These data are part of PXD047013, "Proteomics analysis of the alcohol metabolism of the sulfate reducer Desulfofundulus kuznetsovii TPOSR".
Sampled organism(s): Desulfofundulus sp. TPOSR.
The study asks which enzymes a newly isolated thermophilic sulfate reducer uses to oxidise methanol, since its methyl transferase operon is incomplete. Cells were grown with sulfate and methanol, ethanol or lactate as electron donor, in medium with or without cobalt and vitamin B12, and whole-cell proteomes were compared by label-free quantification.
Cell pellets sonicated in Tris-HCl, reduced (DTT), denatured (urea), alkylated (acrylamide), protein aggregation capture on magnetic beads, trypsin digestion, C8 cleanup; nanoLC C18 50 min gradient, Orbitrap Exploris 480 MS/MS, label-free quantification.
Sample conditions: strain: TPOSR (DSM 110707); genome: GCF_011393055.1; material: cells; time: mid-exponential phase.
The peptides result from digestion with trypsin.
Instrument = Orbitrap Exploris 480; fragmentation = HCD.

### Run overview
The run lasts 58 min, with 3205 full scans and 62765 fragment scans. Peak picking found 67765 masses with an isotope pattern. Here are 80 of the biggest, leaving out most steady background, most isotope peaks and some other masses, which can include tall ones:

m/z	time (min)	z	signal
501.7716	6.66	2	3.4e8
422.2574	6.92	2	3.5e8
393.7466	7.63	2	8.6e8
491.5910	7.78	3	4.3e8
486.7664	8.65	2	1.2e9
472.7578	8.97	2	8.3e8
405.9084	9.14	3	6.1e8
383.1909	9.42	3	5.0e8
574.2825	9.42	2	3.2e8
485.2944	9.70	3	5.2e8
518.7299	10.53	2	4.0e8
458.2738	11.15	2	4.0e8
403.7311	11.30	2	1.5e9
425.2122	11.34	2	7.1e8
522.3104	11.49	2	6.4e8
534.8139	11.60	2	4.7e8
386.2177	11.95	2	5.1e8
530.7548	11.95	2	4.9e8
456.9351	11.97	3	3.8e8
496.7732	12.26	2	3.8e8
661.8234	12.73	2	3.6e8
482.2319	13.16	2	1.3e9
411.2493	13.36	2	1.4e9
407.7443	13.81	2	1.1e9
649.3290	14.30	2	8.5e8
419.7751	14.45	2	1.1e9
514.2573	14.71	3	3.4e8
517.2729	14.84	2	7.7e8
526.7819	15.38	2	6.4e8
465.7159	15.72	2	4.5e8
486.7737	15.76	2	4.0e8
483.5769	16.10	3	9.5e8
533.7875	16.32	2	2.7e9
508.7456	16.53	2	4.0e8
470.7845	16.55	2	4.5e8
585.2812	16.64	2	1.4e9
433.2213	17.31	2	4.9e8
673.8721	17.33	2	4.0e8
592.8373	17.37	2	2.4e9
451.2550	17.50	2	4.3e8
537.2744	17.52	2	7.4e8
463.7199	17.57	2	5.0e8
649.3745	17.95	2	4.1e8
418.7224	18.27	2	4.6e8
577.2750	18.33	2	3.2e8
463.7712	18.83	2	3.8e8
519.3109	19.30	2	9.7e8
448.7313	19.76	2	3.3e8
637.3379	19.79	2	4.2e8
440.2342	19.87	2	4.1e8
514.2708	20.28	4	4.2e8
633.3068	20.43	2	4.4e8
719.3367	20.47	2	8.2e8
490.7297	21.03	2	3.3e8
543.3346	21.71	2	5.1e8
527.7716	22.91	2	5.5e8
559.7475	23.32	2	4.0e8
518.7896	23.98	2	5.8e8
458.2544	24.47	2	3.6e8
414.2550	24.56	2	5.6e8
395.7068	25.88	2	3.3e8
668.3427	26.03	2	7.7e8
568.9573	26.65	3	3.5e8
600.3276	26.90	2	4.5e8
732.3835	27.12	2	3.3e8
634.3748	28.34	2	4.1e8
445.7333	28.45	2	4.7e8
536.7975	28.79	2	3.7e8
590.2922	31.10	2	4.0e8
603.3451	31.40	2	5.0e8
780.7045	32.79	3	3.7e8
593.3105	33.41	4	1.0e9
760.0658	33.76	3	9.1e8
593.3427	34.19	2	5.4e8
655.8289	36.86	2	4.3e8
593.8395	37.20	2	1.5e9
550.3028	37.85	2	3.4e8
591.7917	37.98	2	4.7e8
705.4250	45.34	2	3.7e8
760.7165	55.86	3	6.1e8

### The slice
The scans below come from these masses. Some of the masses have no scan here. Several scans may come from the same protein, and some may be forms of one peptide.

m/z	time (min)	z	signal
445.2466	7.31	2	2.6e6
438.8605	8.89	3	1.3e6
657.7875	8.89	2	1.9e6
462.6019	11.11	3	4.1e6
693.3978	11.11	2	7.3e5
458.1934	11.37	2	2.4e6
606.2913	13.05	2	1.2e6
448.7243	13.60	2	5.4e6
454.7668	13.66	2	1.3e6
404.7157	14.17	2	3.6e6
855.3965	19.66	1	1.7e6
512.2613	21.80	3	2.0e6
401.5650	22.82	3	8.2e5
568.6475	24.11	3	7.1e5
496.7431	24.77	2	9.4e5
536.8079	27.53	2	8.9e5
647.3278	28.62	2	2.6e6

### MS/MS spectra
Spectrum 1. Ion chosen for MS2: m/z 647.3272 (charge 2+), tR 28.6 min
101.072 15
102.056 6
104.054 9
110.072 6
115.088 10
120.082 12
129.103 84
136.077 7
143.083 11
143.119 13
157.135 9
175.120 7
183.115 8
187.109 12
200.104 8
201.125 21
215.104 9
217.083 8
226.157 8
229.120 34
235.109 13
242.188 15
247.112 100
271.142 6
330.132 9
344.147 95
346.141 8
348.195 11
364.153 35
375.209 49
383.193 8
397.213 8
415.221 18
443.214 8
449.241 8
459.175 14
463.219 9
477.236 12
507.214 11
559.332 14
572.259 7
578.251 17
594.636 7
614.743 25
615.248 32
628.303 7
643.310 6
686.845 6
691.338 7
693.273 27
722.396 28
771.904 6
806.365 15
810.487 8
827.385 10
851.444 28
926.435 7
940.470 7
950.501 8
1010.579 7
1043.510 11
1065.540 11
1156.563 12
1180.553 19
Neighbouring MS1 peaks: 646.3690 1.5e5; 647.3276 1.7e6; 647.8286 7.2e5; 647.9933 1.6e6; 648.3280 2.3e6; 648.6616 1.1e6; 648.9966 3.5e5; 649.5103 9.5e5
Identified fragments: imm. E 102.056 | imm. M 104.054 | imm. Y 136.077 | internal DV-CO 187.109 | a2 201.125 | internal DV 215.104 | internal KP 226.157 | b2 229.120 | internal YA 235.109 | internal IK 242.188 | y2 247.112 | internal DDV 330.132 | b3 344.147 | internal EYA-H2O 346.141 | internal YAI 348.195 | internal EYA 364.153 | y3 375.209 | a4 415.221 | b4 443.214 | internal DDVE 459.175 | internal VEYA 463.219 | internal EYAI 477.236 | internal DVEY 507.214 | y5 559.332 | b5 572.259 | y6 722.396 | b7 806.365 | y7 851.444 | y8 950.501 | y9 1065.540 | y10 1180.553
Top candidate: IDDVEYAIKPM (99%)
From: Threonine--tRNA ligase (thrS, A0A1M6F7E6, Desulfofundulus thermosubterraneus)

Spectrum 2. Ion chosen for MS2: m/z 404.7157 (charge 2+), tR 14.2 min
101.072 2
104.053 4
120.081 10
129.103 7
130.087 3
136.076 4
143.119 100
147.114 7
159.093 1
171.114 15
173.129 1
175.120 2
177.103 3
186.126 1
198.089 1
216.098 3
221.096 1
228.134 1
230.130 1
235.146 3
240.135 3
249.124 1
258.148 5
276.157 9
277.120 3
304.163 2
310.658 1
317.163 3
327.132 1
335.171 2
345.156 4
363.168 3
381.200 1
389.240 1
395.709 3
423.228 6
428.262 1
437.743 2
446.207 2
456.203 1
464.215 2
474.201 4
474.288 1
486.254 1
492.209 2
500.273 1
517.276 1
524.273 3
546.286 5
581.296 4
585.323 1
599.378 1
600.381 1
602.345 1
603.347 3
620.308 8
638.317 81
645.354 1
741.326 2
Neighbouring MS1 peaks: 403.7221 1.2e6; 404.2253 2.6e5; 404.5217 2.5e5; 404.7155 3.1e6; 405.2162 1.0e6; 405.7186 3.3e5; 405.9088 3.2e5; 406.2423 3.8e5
Identified fragments: imm. F 120.081 | y1-H2O 129.103 | y1-NH3 130.087 | a2 143.119 | y1 147.114 | b2 171.114 | internal GGT-H2O 198.089 | internal GGT 216.098 | b3 228.134 | internal TF 249.124 | y2-H2O 258.148 | y2 276.157 | internal FE 277.120 | y6-H2O++ 310.658 | internal GGTF 363.168 | precursor-H2O++ 395.709 | y3 423.228 | y4 524.273 | y5 581.296 | y6-H2O 620.308 | y6 638.317
Top candidate: GIGGTFEK (99%)
From: Fumarate hydratase subunit alpha (SAMN02745219_00424, A0A1M6BKT2, Desulfofundulus thermosubterraneus)

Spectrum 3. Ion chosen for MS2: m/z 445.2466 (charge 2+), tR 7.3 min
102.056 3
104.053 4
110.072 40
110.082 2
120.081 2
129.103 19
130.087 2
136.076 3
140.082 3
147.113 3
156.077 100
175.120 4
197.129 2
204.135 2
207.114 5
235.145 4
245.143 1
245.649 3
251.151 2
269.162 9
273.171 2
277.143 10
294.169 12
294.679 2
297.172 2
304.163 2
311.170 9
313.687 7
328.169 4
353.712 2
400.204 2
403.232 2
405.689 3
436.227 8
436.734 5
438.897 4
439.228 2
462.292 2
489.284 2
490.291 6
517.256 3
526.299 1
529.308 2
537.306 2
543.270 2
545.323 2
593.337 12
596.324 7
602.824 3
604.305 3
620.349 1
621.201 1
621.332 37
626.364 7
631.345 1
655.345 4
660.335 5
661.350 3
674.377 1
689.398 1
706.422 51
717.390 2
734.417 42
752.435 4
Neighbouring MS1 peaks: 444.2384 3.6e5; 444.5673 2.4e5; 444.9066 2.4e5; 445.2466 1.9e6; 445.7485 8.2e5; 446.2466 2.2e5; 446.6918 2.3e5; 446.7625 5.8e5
Identified fragments: imm. M 104.053 | imm. H 110.072 | y1 156.077 | internal PV 197.129 | b4++ 245.649 | y2-H2O 251.151 | y2 269.162 | b2-NH3 277.143 | b2 294.169 | b5++ 311.170 | internal PVM 328.169 | y3 400.204 | precursor-NH3++ 436.734 | b4 490.291 | a5 593.337 | y5 596.324 | b5-NH3 604.305 | b5 621.332 | a6 706.422 | b6-NH3 717.390 | b6 734.417 | y6 752.435
Top candidate: HRPVMIH (95%)
From: Threonine--tRNA ligase (thrS, A0A1M6F7E6, Desulfofundulus thermosubterraneus)

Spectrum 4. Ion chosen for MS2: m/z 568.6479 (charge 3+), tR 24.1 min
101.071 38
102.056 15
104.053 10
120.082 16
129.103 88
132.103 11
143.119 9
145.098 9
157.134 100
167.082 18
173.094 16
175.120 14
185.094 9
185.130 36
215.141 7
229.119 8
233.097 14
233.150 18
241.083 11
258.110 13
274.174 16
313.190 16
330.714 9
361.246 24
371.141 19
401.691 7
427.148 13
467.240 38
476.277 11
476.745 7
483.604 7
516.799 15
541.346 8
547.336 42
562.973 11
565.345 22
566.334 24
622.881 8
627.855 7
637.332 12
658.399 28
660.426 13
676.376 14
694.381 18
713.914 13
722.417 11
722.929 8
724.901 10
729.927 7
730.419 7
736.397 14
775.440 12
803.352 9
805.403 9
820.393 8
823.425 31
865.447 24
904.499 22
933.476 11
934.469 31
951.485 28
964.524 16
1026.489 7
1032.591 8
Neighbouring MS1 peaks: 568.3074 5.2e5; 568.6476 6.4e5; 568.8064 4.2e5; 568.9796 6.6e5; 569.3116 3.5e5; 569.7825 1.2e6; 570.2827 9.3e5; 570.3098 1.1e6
Identified fragments: imm. Q 101.071 | a1 102.056 | imm. M 104.053 | imm. F 120.082 | y1 175.120 | a2 233.097 | y4++ 274.174 | internal QAI 313.190 | y5++ 330.714 | b3-H2O 371.141 | y8++ 516.799 | y4 547.336 | precursor-NH3+++ 562.973 | y9++ 566.334 | y10++ 622.881 | y11++ 658.399 | y5 660.426 | y12-NH3++ 713.914 | y12++ 722.417 | y6 775.440 | y7 904.499 | b9-H2O 1026.489 | y8 1032.591
Top candidate: EMQAIVKEDLPFKR (99%)
From: Threonine--tRNA ligase (thrS, A0A1M6F7E6, Desulfofundulus thermosubterraneus)

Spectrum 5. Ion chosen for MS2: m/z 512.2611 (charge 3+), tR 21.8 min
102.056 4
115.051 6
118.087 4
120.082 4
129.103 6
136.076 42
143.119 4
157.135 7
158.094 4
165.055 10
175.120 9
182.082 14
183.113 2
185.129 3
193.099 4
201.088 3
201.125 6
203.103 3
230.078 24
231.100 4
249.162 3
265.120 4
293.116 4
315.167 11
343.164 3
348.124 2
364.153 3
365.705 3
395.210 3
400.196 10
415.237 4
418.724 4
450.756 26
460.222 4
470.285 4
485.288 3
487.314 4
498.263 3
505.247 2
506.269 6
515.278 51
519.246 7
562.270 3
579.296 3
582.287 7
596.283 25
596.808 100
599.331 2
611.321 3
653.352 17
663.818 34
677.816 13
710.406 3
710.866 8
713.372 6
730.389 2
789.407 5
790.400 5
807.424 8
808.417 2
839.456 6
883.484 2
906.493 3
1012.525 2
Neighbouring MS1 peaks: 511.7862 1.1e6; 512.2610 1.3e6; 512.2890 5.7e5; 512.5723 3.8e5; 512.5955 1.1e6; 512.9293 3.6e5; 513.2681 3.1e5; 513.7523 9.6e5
Identified fragments: imm. E 102.056 | b2 115.051 | imm. Y 136.076 | y1-NH3 158.094 | y1 175.120 | internal EA 201.088 | b3 230.078 | internal YE-CO 265.120 | internal YE 293.116 | a4 315.167 | b4 343.164 | internal YEA 364.153 | y6++ 365.705 | y7++ 415.237 | y8++ 450.756 | y4-NH3 470.285 | y4 487.314 | y9-H2O++ 506.269 | y9++ 515.278 | y10++ 596.808 | y5-NH3 599.331 | y11++ 653.352 | y12++ 710.866 | y6-NH3 713.372 | y8-NH3 883.484 | y9-NH3 1012.525
Top candidate: GGDLYEAVNEGVRR (99%)
From: Fumarate hydratase subunit alpha (SAMN02745219_00424, A0A1M6BKT2, Desulfofundulus thermosubterraneus)

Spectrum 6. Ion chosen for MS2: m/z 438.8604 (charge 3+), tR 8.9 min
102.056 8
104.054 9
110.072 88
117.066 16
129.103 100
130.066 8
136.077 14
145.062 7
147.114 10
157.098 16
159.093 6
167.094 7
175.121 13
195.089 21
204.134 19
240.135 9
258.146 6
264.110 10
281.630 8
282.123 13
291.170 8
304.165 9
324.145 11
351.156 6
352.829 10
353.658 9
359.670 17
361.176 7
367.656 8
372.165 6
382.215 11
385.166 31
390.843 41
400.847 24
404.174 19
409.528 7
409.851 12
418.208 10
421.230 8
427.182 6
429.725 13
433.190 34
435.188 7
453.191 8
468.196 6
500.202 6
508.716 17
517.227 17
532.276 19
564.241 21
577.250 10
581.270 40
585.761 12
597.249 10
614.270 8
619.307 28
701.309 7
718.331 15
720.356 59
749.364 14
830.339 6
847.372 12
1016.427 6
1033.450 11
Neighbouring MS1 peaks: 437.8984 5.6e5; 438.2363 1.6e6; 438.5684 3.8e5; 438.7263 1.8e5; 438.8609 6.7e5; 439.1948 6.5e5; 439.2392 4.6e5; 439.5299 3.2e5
Identified fragments: imm. E 102.056 | imm. H 110.072 | a2 117.066 | imm. Y 136.077 | b2 145.062 | imm. W 159.093 | internal GH-CO 167.094 | internal GH 195.089 | b3-H2O 264.110 | b3 282.123 | internal HW 324.145 | y5-NH3++ 351.156 | y5++ 359.670 | b6++ 367.656 | y8+++ 390.843 | y9+++ 409.851 | y3 418.208 | precursor-NH3+++ 433.190 | internal HWE 453.191 | b4 468.196 | y7-NH3++ 508.716 | y7++ 517.227 | y4-NH3 564.241 | y8-NH3++ 577.250 | y4 581.270 | y8++ 585.761 | b5 597.249 | y9++ 614.270 | y5-NH3 701.309 | y5 718.331 | y6-NH3 830.339 | y6 847.372 | y7-NH3 1016.427 | y7 1033.450
Top candidate: SGHWEHYREN (99%)
From: Threonine--tRNA ligase (thrS, A0A1M6F7E6, Desulfofundulus thermosubterraneus)

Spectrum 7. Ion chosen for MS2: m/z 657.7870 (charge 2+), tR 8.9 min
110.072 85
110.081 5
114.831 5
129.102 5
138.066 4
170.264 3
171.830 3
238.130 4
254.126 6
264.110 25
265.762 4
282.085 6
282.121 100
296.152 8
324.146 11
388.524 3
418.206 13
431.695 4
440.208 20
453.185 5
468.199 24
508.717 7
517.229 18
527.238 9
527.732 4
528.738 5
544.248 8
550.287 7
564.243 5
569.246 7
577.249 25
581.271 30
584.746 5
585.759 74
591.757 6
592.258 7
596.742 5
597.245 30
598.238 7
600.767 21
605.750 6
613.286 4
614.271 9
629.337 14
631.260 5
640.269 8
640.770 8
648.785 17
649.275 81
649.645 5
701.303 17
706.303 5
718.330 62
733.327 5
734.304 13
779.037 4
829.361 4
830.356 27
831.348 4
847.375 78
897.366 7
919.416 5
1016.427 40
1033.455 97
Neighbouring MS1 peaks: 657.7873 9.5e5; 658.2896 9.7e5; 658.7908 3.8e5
The same neutral mass as scan 6, in a different charge state and at about the same time. Recurring here: that scan's y3, y4, y5, y6, y7, y7++, y8++ and y9++.
Identified fragments: imm. H 110.072 | a3 254.126 | b3-H2O 264.110 | b3 282.121 | internal HW-CO 296.152 | internal HW 324.146 | y3 418.206 | a4 440.208 | b4 468.199 | y7-NH3++ 508.717 | y7++ 517.229 | b8++ 527.238 | y4-NH3 564.243 | a5 569.246 | y8-NH3++ 577.249 | y4 581.271 | y8++ 585.759 | b9++ 591.757 | b9++ isotope 592.258 | b5 597.245 | y9-NH3++ 605.750 | y9++ 614.271 | precursor-H2O++ 648.785 | precursor-NH3++ 649.275 | y5-NH3 701.303 | y5 718.330 | b6 734.304 | y6-H2O 829.361 | y6-NH3 830.356 | y6 847.375 | b7 897.366 | y7-NH3 1016.427 | y7 1033.455
Top candidate: SGHWEHYREN (99%)
From: Threonine--tRNA ligase (thrS, A0A1M6F7E6, Desulfofundulus thermosubterraneus)

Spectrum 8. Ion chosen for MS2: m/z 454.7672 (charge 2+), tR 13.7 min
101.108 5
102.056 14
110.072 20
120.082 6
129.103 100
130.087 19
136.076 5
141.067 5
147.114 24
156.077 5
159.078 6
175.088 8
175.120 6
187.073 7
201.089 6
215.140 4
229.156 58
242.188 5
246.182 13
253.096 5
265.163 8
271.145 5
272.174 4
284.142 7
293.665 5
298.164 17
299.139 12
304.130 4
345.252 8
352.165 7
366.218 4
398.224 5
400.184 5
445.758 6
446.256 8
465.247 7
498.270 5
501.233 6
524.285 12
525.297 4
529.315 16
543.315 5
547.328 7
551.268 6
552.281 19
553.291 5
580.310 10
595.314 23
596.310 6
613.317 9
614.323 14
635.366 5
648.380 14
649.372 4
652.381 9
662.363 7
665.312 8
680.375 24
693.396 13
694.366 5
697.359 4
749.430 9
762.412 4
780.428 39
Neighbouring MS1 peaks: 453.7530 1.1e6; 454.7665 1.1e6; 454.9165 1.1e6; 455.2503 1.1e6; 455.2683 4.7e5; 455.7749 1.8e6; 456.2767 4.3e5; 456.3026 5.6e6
Identified fragments: a1 101.108 | imm. H 110.072 | y2 229.156 | internal VDH 352.165 | y3 366.218 | precursor-H2O++ 445.758 | precursor-NH3++ 446.256 | internal IVDH 465.247 | b5 543.315 | y5 580.310 | a6 652.381 | b6-H2O 662.363 | b6 680.375 | y6 693.396 | y7-H2O 762.412 | y7 780.428
Top candidate: KSIVDHPL (99%)
From: Fumarate hydratase subunit alpha (SAMN02745219_00424, A0A1M6BKT2, Desulfofundulus thermosubterraneus)

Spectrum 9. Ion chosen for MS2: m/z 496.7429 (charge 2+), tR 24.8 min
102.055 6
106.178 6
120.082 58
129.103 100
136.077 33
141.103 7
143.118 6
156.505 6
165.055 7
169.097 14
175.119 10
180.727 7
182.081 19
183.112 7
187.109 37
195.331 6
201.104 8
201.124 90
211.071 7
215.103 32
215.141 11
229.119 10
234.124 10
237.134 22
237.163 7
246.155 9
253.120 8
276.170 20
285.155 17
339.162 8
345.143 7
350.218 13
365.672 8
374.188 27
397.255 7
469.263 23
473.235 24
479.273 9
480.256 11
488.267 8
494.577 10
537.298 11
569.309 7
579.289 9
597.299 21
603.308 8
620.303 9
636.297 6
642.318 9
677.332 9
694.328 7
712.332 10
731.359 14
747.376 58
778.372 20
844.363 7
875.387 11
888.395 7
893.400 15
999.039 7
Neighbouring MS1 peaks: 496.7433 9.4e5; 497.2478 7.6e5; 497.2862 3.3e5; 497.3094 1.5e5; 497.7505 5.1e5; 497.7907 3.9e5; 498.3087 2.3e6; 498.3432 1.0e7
Identified fragments: imm. F 120.082 | imm. Y 136.077 | y1 182.081 | a2 187.109 | b2 215.103 | y5++ 339.162 | y2 345.143 | y3 473.235 | y4 620.303 | y5 677.332 | y6 778.372 | y7-H2O 875.387 | y7 893.400
Top candidate: VDTGFKYY (99%)
From: 1,4-alpha-glucan branching enzyme (SAMN02745219_00624, A0A1M6CBA7, Desulfofundulus thermosubterraneus)

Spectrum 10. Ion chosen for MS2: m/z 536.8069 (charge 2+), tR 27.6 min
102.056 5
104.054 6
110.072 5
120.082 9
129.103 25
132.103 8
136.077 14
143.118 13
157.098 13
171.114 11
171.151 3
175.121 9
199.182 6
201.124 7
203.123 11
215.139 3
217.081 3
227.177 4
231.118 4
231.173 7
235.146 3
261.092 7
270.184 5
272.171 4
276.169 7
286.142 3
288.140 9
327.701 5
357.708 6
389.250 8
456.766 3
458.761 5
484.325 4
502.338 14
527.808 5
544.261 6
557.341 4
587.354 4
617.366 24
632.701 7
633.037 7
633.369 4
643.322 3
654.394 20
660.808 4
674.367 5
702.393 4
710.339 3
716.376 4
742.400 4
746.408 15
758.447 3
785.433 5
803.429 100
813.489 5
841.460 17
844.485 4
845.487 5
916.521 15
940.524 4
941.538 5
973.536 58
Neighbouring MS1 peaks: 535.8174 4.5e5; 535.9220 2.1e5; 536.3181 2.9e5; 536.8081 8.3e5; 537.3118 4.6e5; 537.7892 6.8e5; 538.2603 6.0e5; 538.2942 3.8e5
Identified fragments: imm. E 102.056 | a2 129.103 | internal GL-CO 143.118 | b2 157.098 | internal GL 171.114 | y1 175.121 | internal IL-CO 199.182 | internal LT 215.139 | internal IL 227.177 | b3 270.184 | y2 276.169 | y3 389.250 | y8++ 458.761 | y4-H2O 484.325 | y4 502.338 | precursor-H2O++ 527.808 | y5 617.366 | y6 746.408 | y7 803.429 | y8 916.521 | y9 973.536
Top candidate: VGLGEDILTR (99%)
From: Uncharacterized 2Fe-2 and 4Fe-4S clusters-containing protein, contains DUF4445 domain (SAMN02745219_00701, A0A1M6CJC2, Desulfofundulus thermosubterraneus)

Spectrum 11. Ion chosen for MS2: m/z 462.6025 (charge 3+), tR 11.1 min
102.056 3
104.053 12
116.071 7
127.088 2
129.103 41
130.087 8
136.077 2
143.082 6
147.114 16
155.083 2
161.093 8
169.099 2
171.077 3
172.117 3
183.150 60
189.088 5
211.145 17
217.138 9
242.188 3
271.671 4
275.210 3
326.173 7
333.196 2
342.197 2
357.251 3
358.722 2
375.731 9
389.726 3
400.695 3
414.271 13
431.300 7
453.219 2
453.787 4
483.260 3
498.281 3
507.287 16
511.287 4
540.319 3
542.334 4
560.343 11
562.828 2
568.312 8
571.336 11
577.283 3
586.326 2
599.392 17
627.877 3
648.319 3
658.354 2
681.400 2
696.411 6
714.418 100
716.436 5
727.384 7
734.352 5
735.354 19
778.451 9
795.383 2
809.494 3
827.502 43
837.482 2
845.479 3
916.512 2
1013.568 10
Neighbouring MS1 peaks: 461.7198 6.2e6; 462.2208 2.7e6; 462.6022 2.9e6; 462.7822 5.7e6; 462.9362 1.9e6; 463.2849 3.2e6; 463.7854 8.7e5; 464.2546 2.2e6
Identified fragments: imm. E 102.056 | imm. M 104.053 | y1-H2O 129.103 | y1-NH3 130.087 | y1 147.114 | a2 217.138 | y5-H2O++ 271.671 | y2 275.210 | y3-NH3 357.251 | y7++ 358.722 | y4-NH3 414.271 | y4 431.300 | y10-H2O++ 498.281 | y10++ 507.287 | y5-H2O 542.334 | y5 560.343 | y11++ 571.336 | y12++ 627.877 | y7 716.436 | b7 727.384 | y8 845.479 | y9 916.512 | y10 1013.568
Top candidate: MLKPAEGVEGVKK (99%)
From: Fumarate hydratase subunit alpha (SAMN02745219_00424, A0A1M6BKT2, Desulfofundulus thermosubterraneus)

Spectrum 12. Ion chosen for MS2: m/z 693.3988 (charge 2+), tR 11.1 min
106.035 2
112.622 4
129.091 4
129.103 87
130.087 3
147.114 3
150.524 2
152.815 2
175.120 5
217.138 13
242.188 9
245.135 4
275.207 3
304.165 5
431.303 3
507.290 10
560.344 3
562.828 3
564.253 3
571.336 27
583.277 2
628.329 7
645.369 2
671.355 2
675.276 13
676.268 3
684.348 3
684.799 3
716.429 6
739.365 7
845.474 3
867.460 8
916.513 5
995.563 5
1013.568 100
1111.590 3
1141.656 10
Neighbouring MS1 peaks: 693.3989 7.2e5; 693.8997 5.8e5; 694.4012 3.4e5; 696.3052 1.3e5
Same neutral mass as scan 11, at another charge and at about the same time. Shared peaks include scan 11's y4, y5, y7, y8, y9, y10, y10++ and y11++.
Identified fragments: y1-H2O 129.103 | y1-NH3 130.087 | y1 147.114 | a2 217.138 | internal LK 242.188 | b2 245.135 | y2 275.207 | y4 431.303 | y10++ 507.290 | y5 560.344 | y11-NH3++ 562.828 | y11++ 571.336 | internal PAEGVE 583.277 | y7 716.429 | y8 845.474 | y9 916.513 | y10-H2O 995.563 | y10 1013.568 | b11 1111.590 | y11 1141.656
Top candidate: MLKPAEGVEGVKK (99%)
From: Fumarate hydratase subunit alpha (SAMN02745219_00424, A0A1M6BKT2, Desulfofundulus thermosubterraneus)

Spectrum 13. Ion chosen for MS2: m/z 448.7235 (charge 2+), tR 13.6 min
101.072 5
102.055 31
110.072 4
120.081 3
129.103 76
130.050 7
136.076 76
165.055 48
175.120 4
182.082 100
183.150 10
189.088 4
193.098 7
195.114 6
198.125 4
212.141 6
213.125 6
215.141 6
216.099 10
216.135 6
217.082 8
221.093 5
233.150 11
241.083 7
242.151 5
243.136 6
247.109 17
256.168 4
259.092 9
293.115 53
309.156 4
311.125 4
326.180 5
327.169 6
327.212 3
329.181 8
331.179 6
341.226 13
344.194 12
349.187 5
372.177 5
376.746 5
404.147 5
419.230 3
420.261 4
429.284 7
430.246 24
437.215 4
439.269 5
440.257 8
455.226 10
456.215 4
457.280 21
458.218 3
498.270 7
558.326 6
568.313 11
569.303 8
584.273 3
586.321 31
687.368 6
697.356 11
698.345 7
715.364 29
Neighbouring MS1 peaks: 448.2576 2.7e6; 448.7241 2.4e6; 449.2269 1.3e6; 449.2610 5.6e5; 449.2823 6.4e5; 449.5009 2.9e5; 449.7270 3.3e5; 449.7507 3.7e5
Identified fragments: imm. Q 101.072 | imm. E 102.055 | imm. Y 136.076 | y1 182.082 | b2-H2O 198.125 | internal LE-CO 215.141 | internal SQ 216.099 | b2 216.135 | internal EE-H2O 241.083 | internal QL 242.151 | internal LE 243.136 | internal EE 259.092 | y2-H2O 293.115 | y2 311.125 | b3-H2O 326.180 | b3-NH3 327.169 | internal SQL 329.181 | b3 344.194 | internal LEE 372.177 | a4 429.284 | b4-H2O 439.269 | b4-NH3 440.257 | b4 457.280 | a5 558.326 | b5-H2O 568.313 | b5 586.321 | a6 687.368 | b6-H2O 697.356 | b6-NH3 698.345 | b6 715.364
Top candidate: KSQLEEY (98%)
From: Threonine--tRNA ligase (thrS, A0A1M6F7E6, Desulfofundulus thermosubterraneus)

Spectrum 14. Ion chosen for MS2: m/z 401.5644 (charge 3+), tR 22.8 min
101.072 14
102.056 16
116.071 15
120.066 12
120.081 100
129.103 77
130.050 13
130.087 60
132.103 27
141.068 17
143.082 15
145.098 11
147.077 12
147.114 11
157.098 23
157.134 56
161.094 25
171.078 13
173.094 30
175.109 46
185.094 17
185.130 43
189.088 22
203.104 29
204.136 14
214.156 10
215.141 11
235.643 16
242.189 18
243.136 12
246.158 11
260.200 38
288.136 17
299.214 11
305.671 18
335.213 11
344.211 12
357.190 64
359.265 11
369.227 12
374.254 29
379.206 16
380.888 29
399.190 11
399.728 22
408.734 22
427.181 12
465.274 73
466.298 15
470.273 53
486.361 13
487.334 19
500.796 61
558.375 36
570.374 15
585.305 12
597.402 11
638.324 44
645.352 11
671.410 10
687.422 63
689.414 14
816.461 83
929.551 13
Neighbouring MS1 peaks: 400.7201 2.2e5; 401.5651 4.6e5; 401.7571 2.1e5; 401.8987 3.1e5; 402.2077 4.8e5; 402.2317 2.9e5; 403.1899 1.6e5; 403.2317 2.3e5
Identified fragments: imm. E 102.056 | a2 175.109 | b2-H2O 185.094 | b2 203.104 | y2 246.158 | y6++ 344.211 | y3 374.254 | y7-H2O++ 399.728 | y7++ 408.734 | y8++ 465.274 | y4 487.334 | y9++ 500.796 | y5 558.375 | y6 687.422 | y7 816.461 | y8 929.551
Top candidate: TTALEEALKAR (99%)
From: Threonine--tRNA ligase (thrS, A0A1M6F7E6, Desulfofundulus thermosubterraneus)

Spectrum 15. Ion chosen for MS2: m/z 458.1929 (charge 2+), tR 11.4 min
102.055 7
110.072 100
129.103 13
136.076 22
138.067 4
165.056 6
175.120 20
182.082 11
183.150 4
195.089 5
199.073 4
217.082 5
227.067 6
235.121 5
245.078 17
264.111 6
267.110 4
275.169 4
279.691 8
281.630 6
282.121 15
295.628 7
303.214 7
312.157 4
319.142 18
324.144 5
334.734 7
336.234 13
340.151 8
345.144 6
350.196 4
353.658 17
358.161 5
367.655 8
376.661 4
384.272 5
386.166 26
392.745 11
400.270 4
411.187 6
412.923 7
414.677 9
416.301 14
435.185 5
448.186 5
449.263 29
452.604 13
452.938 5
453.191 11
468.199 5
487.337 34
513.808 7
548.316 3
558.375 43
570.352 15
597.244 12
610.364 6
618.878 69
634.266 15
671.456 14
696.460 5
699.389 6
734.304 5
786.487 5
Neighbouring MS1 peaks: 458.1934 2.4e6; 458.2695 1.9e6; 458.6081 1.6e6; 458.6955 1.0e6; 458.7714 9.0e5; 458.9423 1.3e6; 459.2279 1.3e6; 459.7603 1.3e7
Against scan 6, the neutral mass is about 399.19 Da lighter. The peaks in common include scan 6's b3, b4, b5 and b6++. Shifted by that mass, divided by the ion's charge: scan 6's y4 to 182.082 (y1 here), y5 to 319.142 (y2 here), y6 to 448.186 (y3 here), y7 to 634.266 (y4 here), y8++ to 386.166 (y5++ here).
Identified fragments: imm. E 102.055 | imm. H 110.072 | imm. Y 136.076 | y1 182.082 | b3-H2O 264.111 | b3 282.121 | y2 319.142 | b6++ 367.655 | y5++ 386.166 | y6++ 414.677 | y3 448.186 | internal HWE 453.191 | b4 468.199 | b5 597.244 | y4 634.266 | b6 734.304
Top candidate: SGHWEHY (99%)
From: Threonine--tRNA ligase (thrS, A0A1M6F7E6, Desulfofundulus thermosubterraneus)

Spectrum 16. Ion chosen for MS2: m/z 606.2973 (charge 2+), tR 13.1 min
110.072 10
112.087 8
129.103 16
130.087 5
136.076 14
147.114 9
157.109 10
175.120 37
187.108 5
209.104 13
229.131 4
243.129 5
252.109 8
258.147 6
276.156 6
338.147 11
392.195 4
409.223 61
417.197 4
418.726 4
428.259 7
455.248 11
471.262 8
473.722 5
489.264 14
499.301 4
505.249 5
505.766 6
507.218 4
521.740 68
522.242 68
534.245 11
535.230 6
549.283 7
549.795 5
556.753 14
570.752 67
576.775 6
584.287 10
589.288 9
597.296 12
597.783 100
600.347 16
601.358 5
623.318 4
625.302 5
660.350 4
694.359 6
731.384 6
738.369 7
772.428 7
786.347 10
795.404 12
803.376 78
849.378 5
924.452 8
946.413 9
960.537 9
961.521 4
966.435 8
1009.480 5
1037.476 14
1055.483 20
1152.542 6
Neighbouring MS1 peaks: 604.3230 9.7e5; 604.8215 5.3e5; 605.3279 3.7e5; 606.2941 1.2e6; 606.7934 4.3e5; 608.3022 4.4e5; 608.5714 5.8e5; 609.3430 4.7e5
Identified fragments: imm. R-NH3 112.087 | imm. Y 136.076 | y1-H2O 157.109 | y1 175.120 | y2-NH3 229.131 | y3-NH3 392.195 | y3 409.223 | b3 417.197 | y4-NH3 507.218 | b5 589.288 | precursor-H2O++ 597.296 | precursor-NH3++ 597.783 | y5 623.318 | y6 694.359 | b7-NH3 786.347 | y7 795.404 | b7 803.376 | y8 924.452 | b8 966.435 | a9 1009.480 | b9 1037.476 | y9 1055.483
Top candidate: RMETAVDYAR (99%)
From: 1,4-alpha-glucan branching enzyme (SAMN02745219_00624, A0A1M6CBA7, Desulfofundulus thermosubterraneus)

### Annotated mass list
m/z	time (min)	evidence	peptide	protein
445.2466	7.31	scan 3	HRPVMIH	thrS
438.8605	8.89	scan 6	SGHWEHYREN	thrS
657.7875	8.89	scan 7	SGHWEHYREN	thrS
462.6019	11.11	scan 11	MLKPAEGVEGVKK	Fumarate hydratase subunit alpha (A0A1M6BKT2)
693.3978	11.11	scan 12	MLKPAEGVEGVKK	Fumarate hydratase subunit alpha (A0A1M6BKT2)
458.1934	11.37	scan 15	SGHWEHY	thrS
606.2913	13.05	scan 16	RMETAVDYAR	1,4-alpha-glucan branching enzyme (A0A1M6CBA7)
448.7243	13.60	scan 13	KSQLEEY	thrS
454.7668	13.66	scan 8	KSIVDHPL	Fumarate hydratase subunit alpha (A0A1M6BKT2)
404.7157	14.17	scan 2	GIGGTFEK	Fumarate hydratase subunit alpha (A0A1M6BKT2)
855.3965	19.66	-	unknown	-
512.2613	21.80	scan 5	GGDLYEAVNEGVRR	Fumarate hydratase subunit alpha (A0A1M6BKT2)
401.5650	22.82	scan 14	TTALEEALKAR	thrS
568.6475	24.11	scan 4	EMQAIVKEDLPFKR	thrS
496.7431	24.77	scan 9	VDTGFKYY	1,4-alpha-glucan branching enzyme (A0A1M6CBA7)
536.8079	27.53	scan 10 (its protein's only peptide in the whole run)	VGLGEDILTR	Uncharacterized 2Fe-2 and 4Fe-4S clusters-containing protein, contains DUF4445 domain (A0A1M6CJC2) (rests on one peptide)
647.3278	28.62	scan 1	IDDVEYAIKPM	thrS

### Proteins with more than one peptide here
- Scans 1, 3, 4, 6, 7, 13, 14 and 15: 7 peptides of Threonine--tRNA ligase (thrS, A0A1M6F7E6, Desulfofundulus thermosubterraneus). These scans cover residues 123-136, 225-231, 306-315, 321-331, 436-446 and 503-509 of its 636 residues.
- Scans 2, 5, 8, 11 and 12: 4 peptides of Fumarate hydratase subunit alpha (SAMN02745219_00424, A0A1M6BKT2, Desulfofundulus thermosubterraneus). These scans cover residues 86-99, 108-115, 157-169 and 191-198 of its 280 residues.
- Scans 9 and 16: 2 peptides of 1,4-alpha-glucan branching enzyme (SAMN02745219_00624, A0A1M6CBA7, Desulfofundulus thermosubterraneus). These scans cover residues 289-296 and 470-479 of its 938 residues.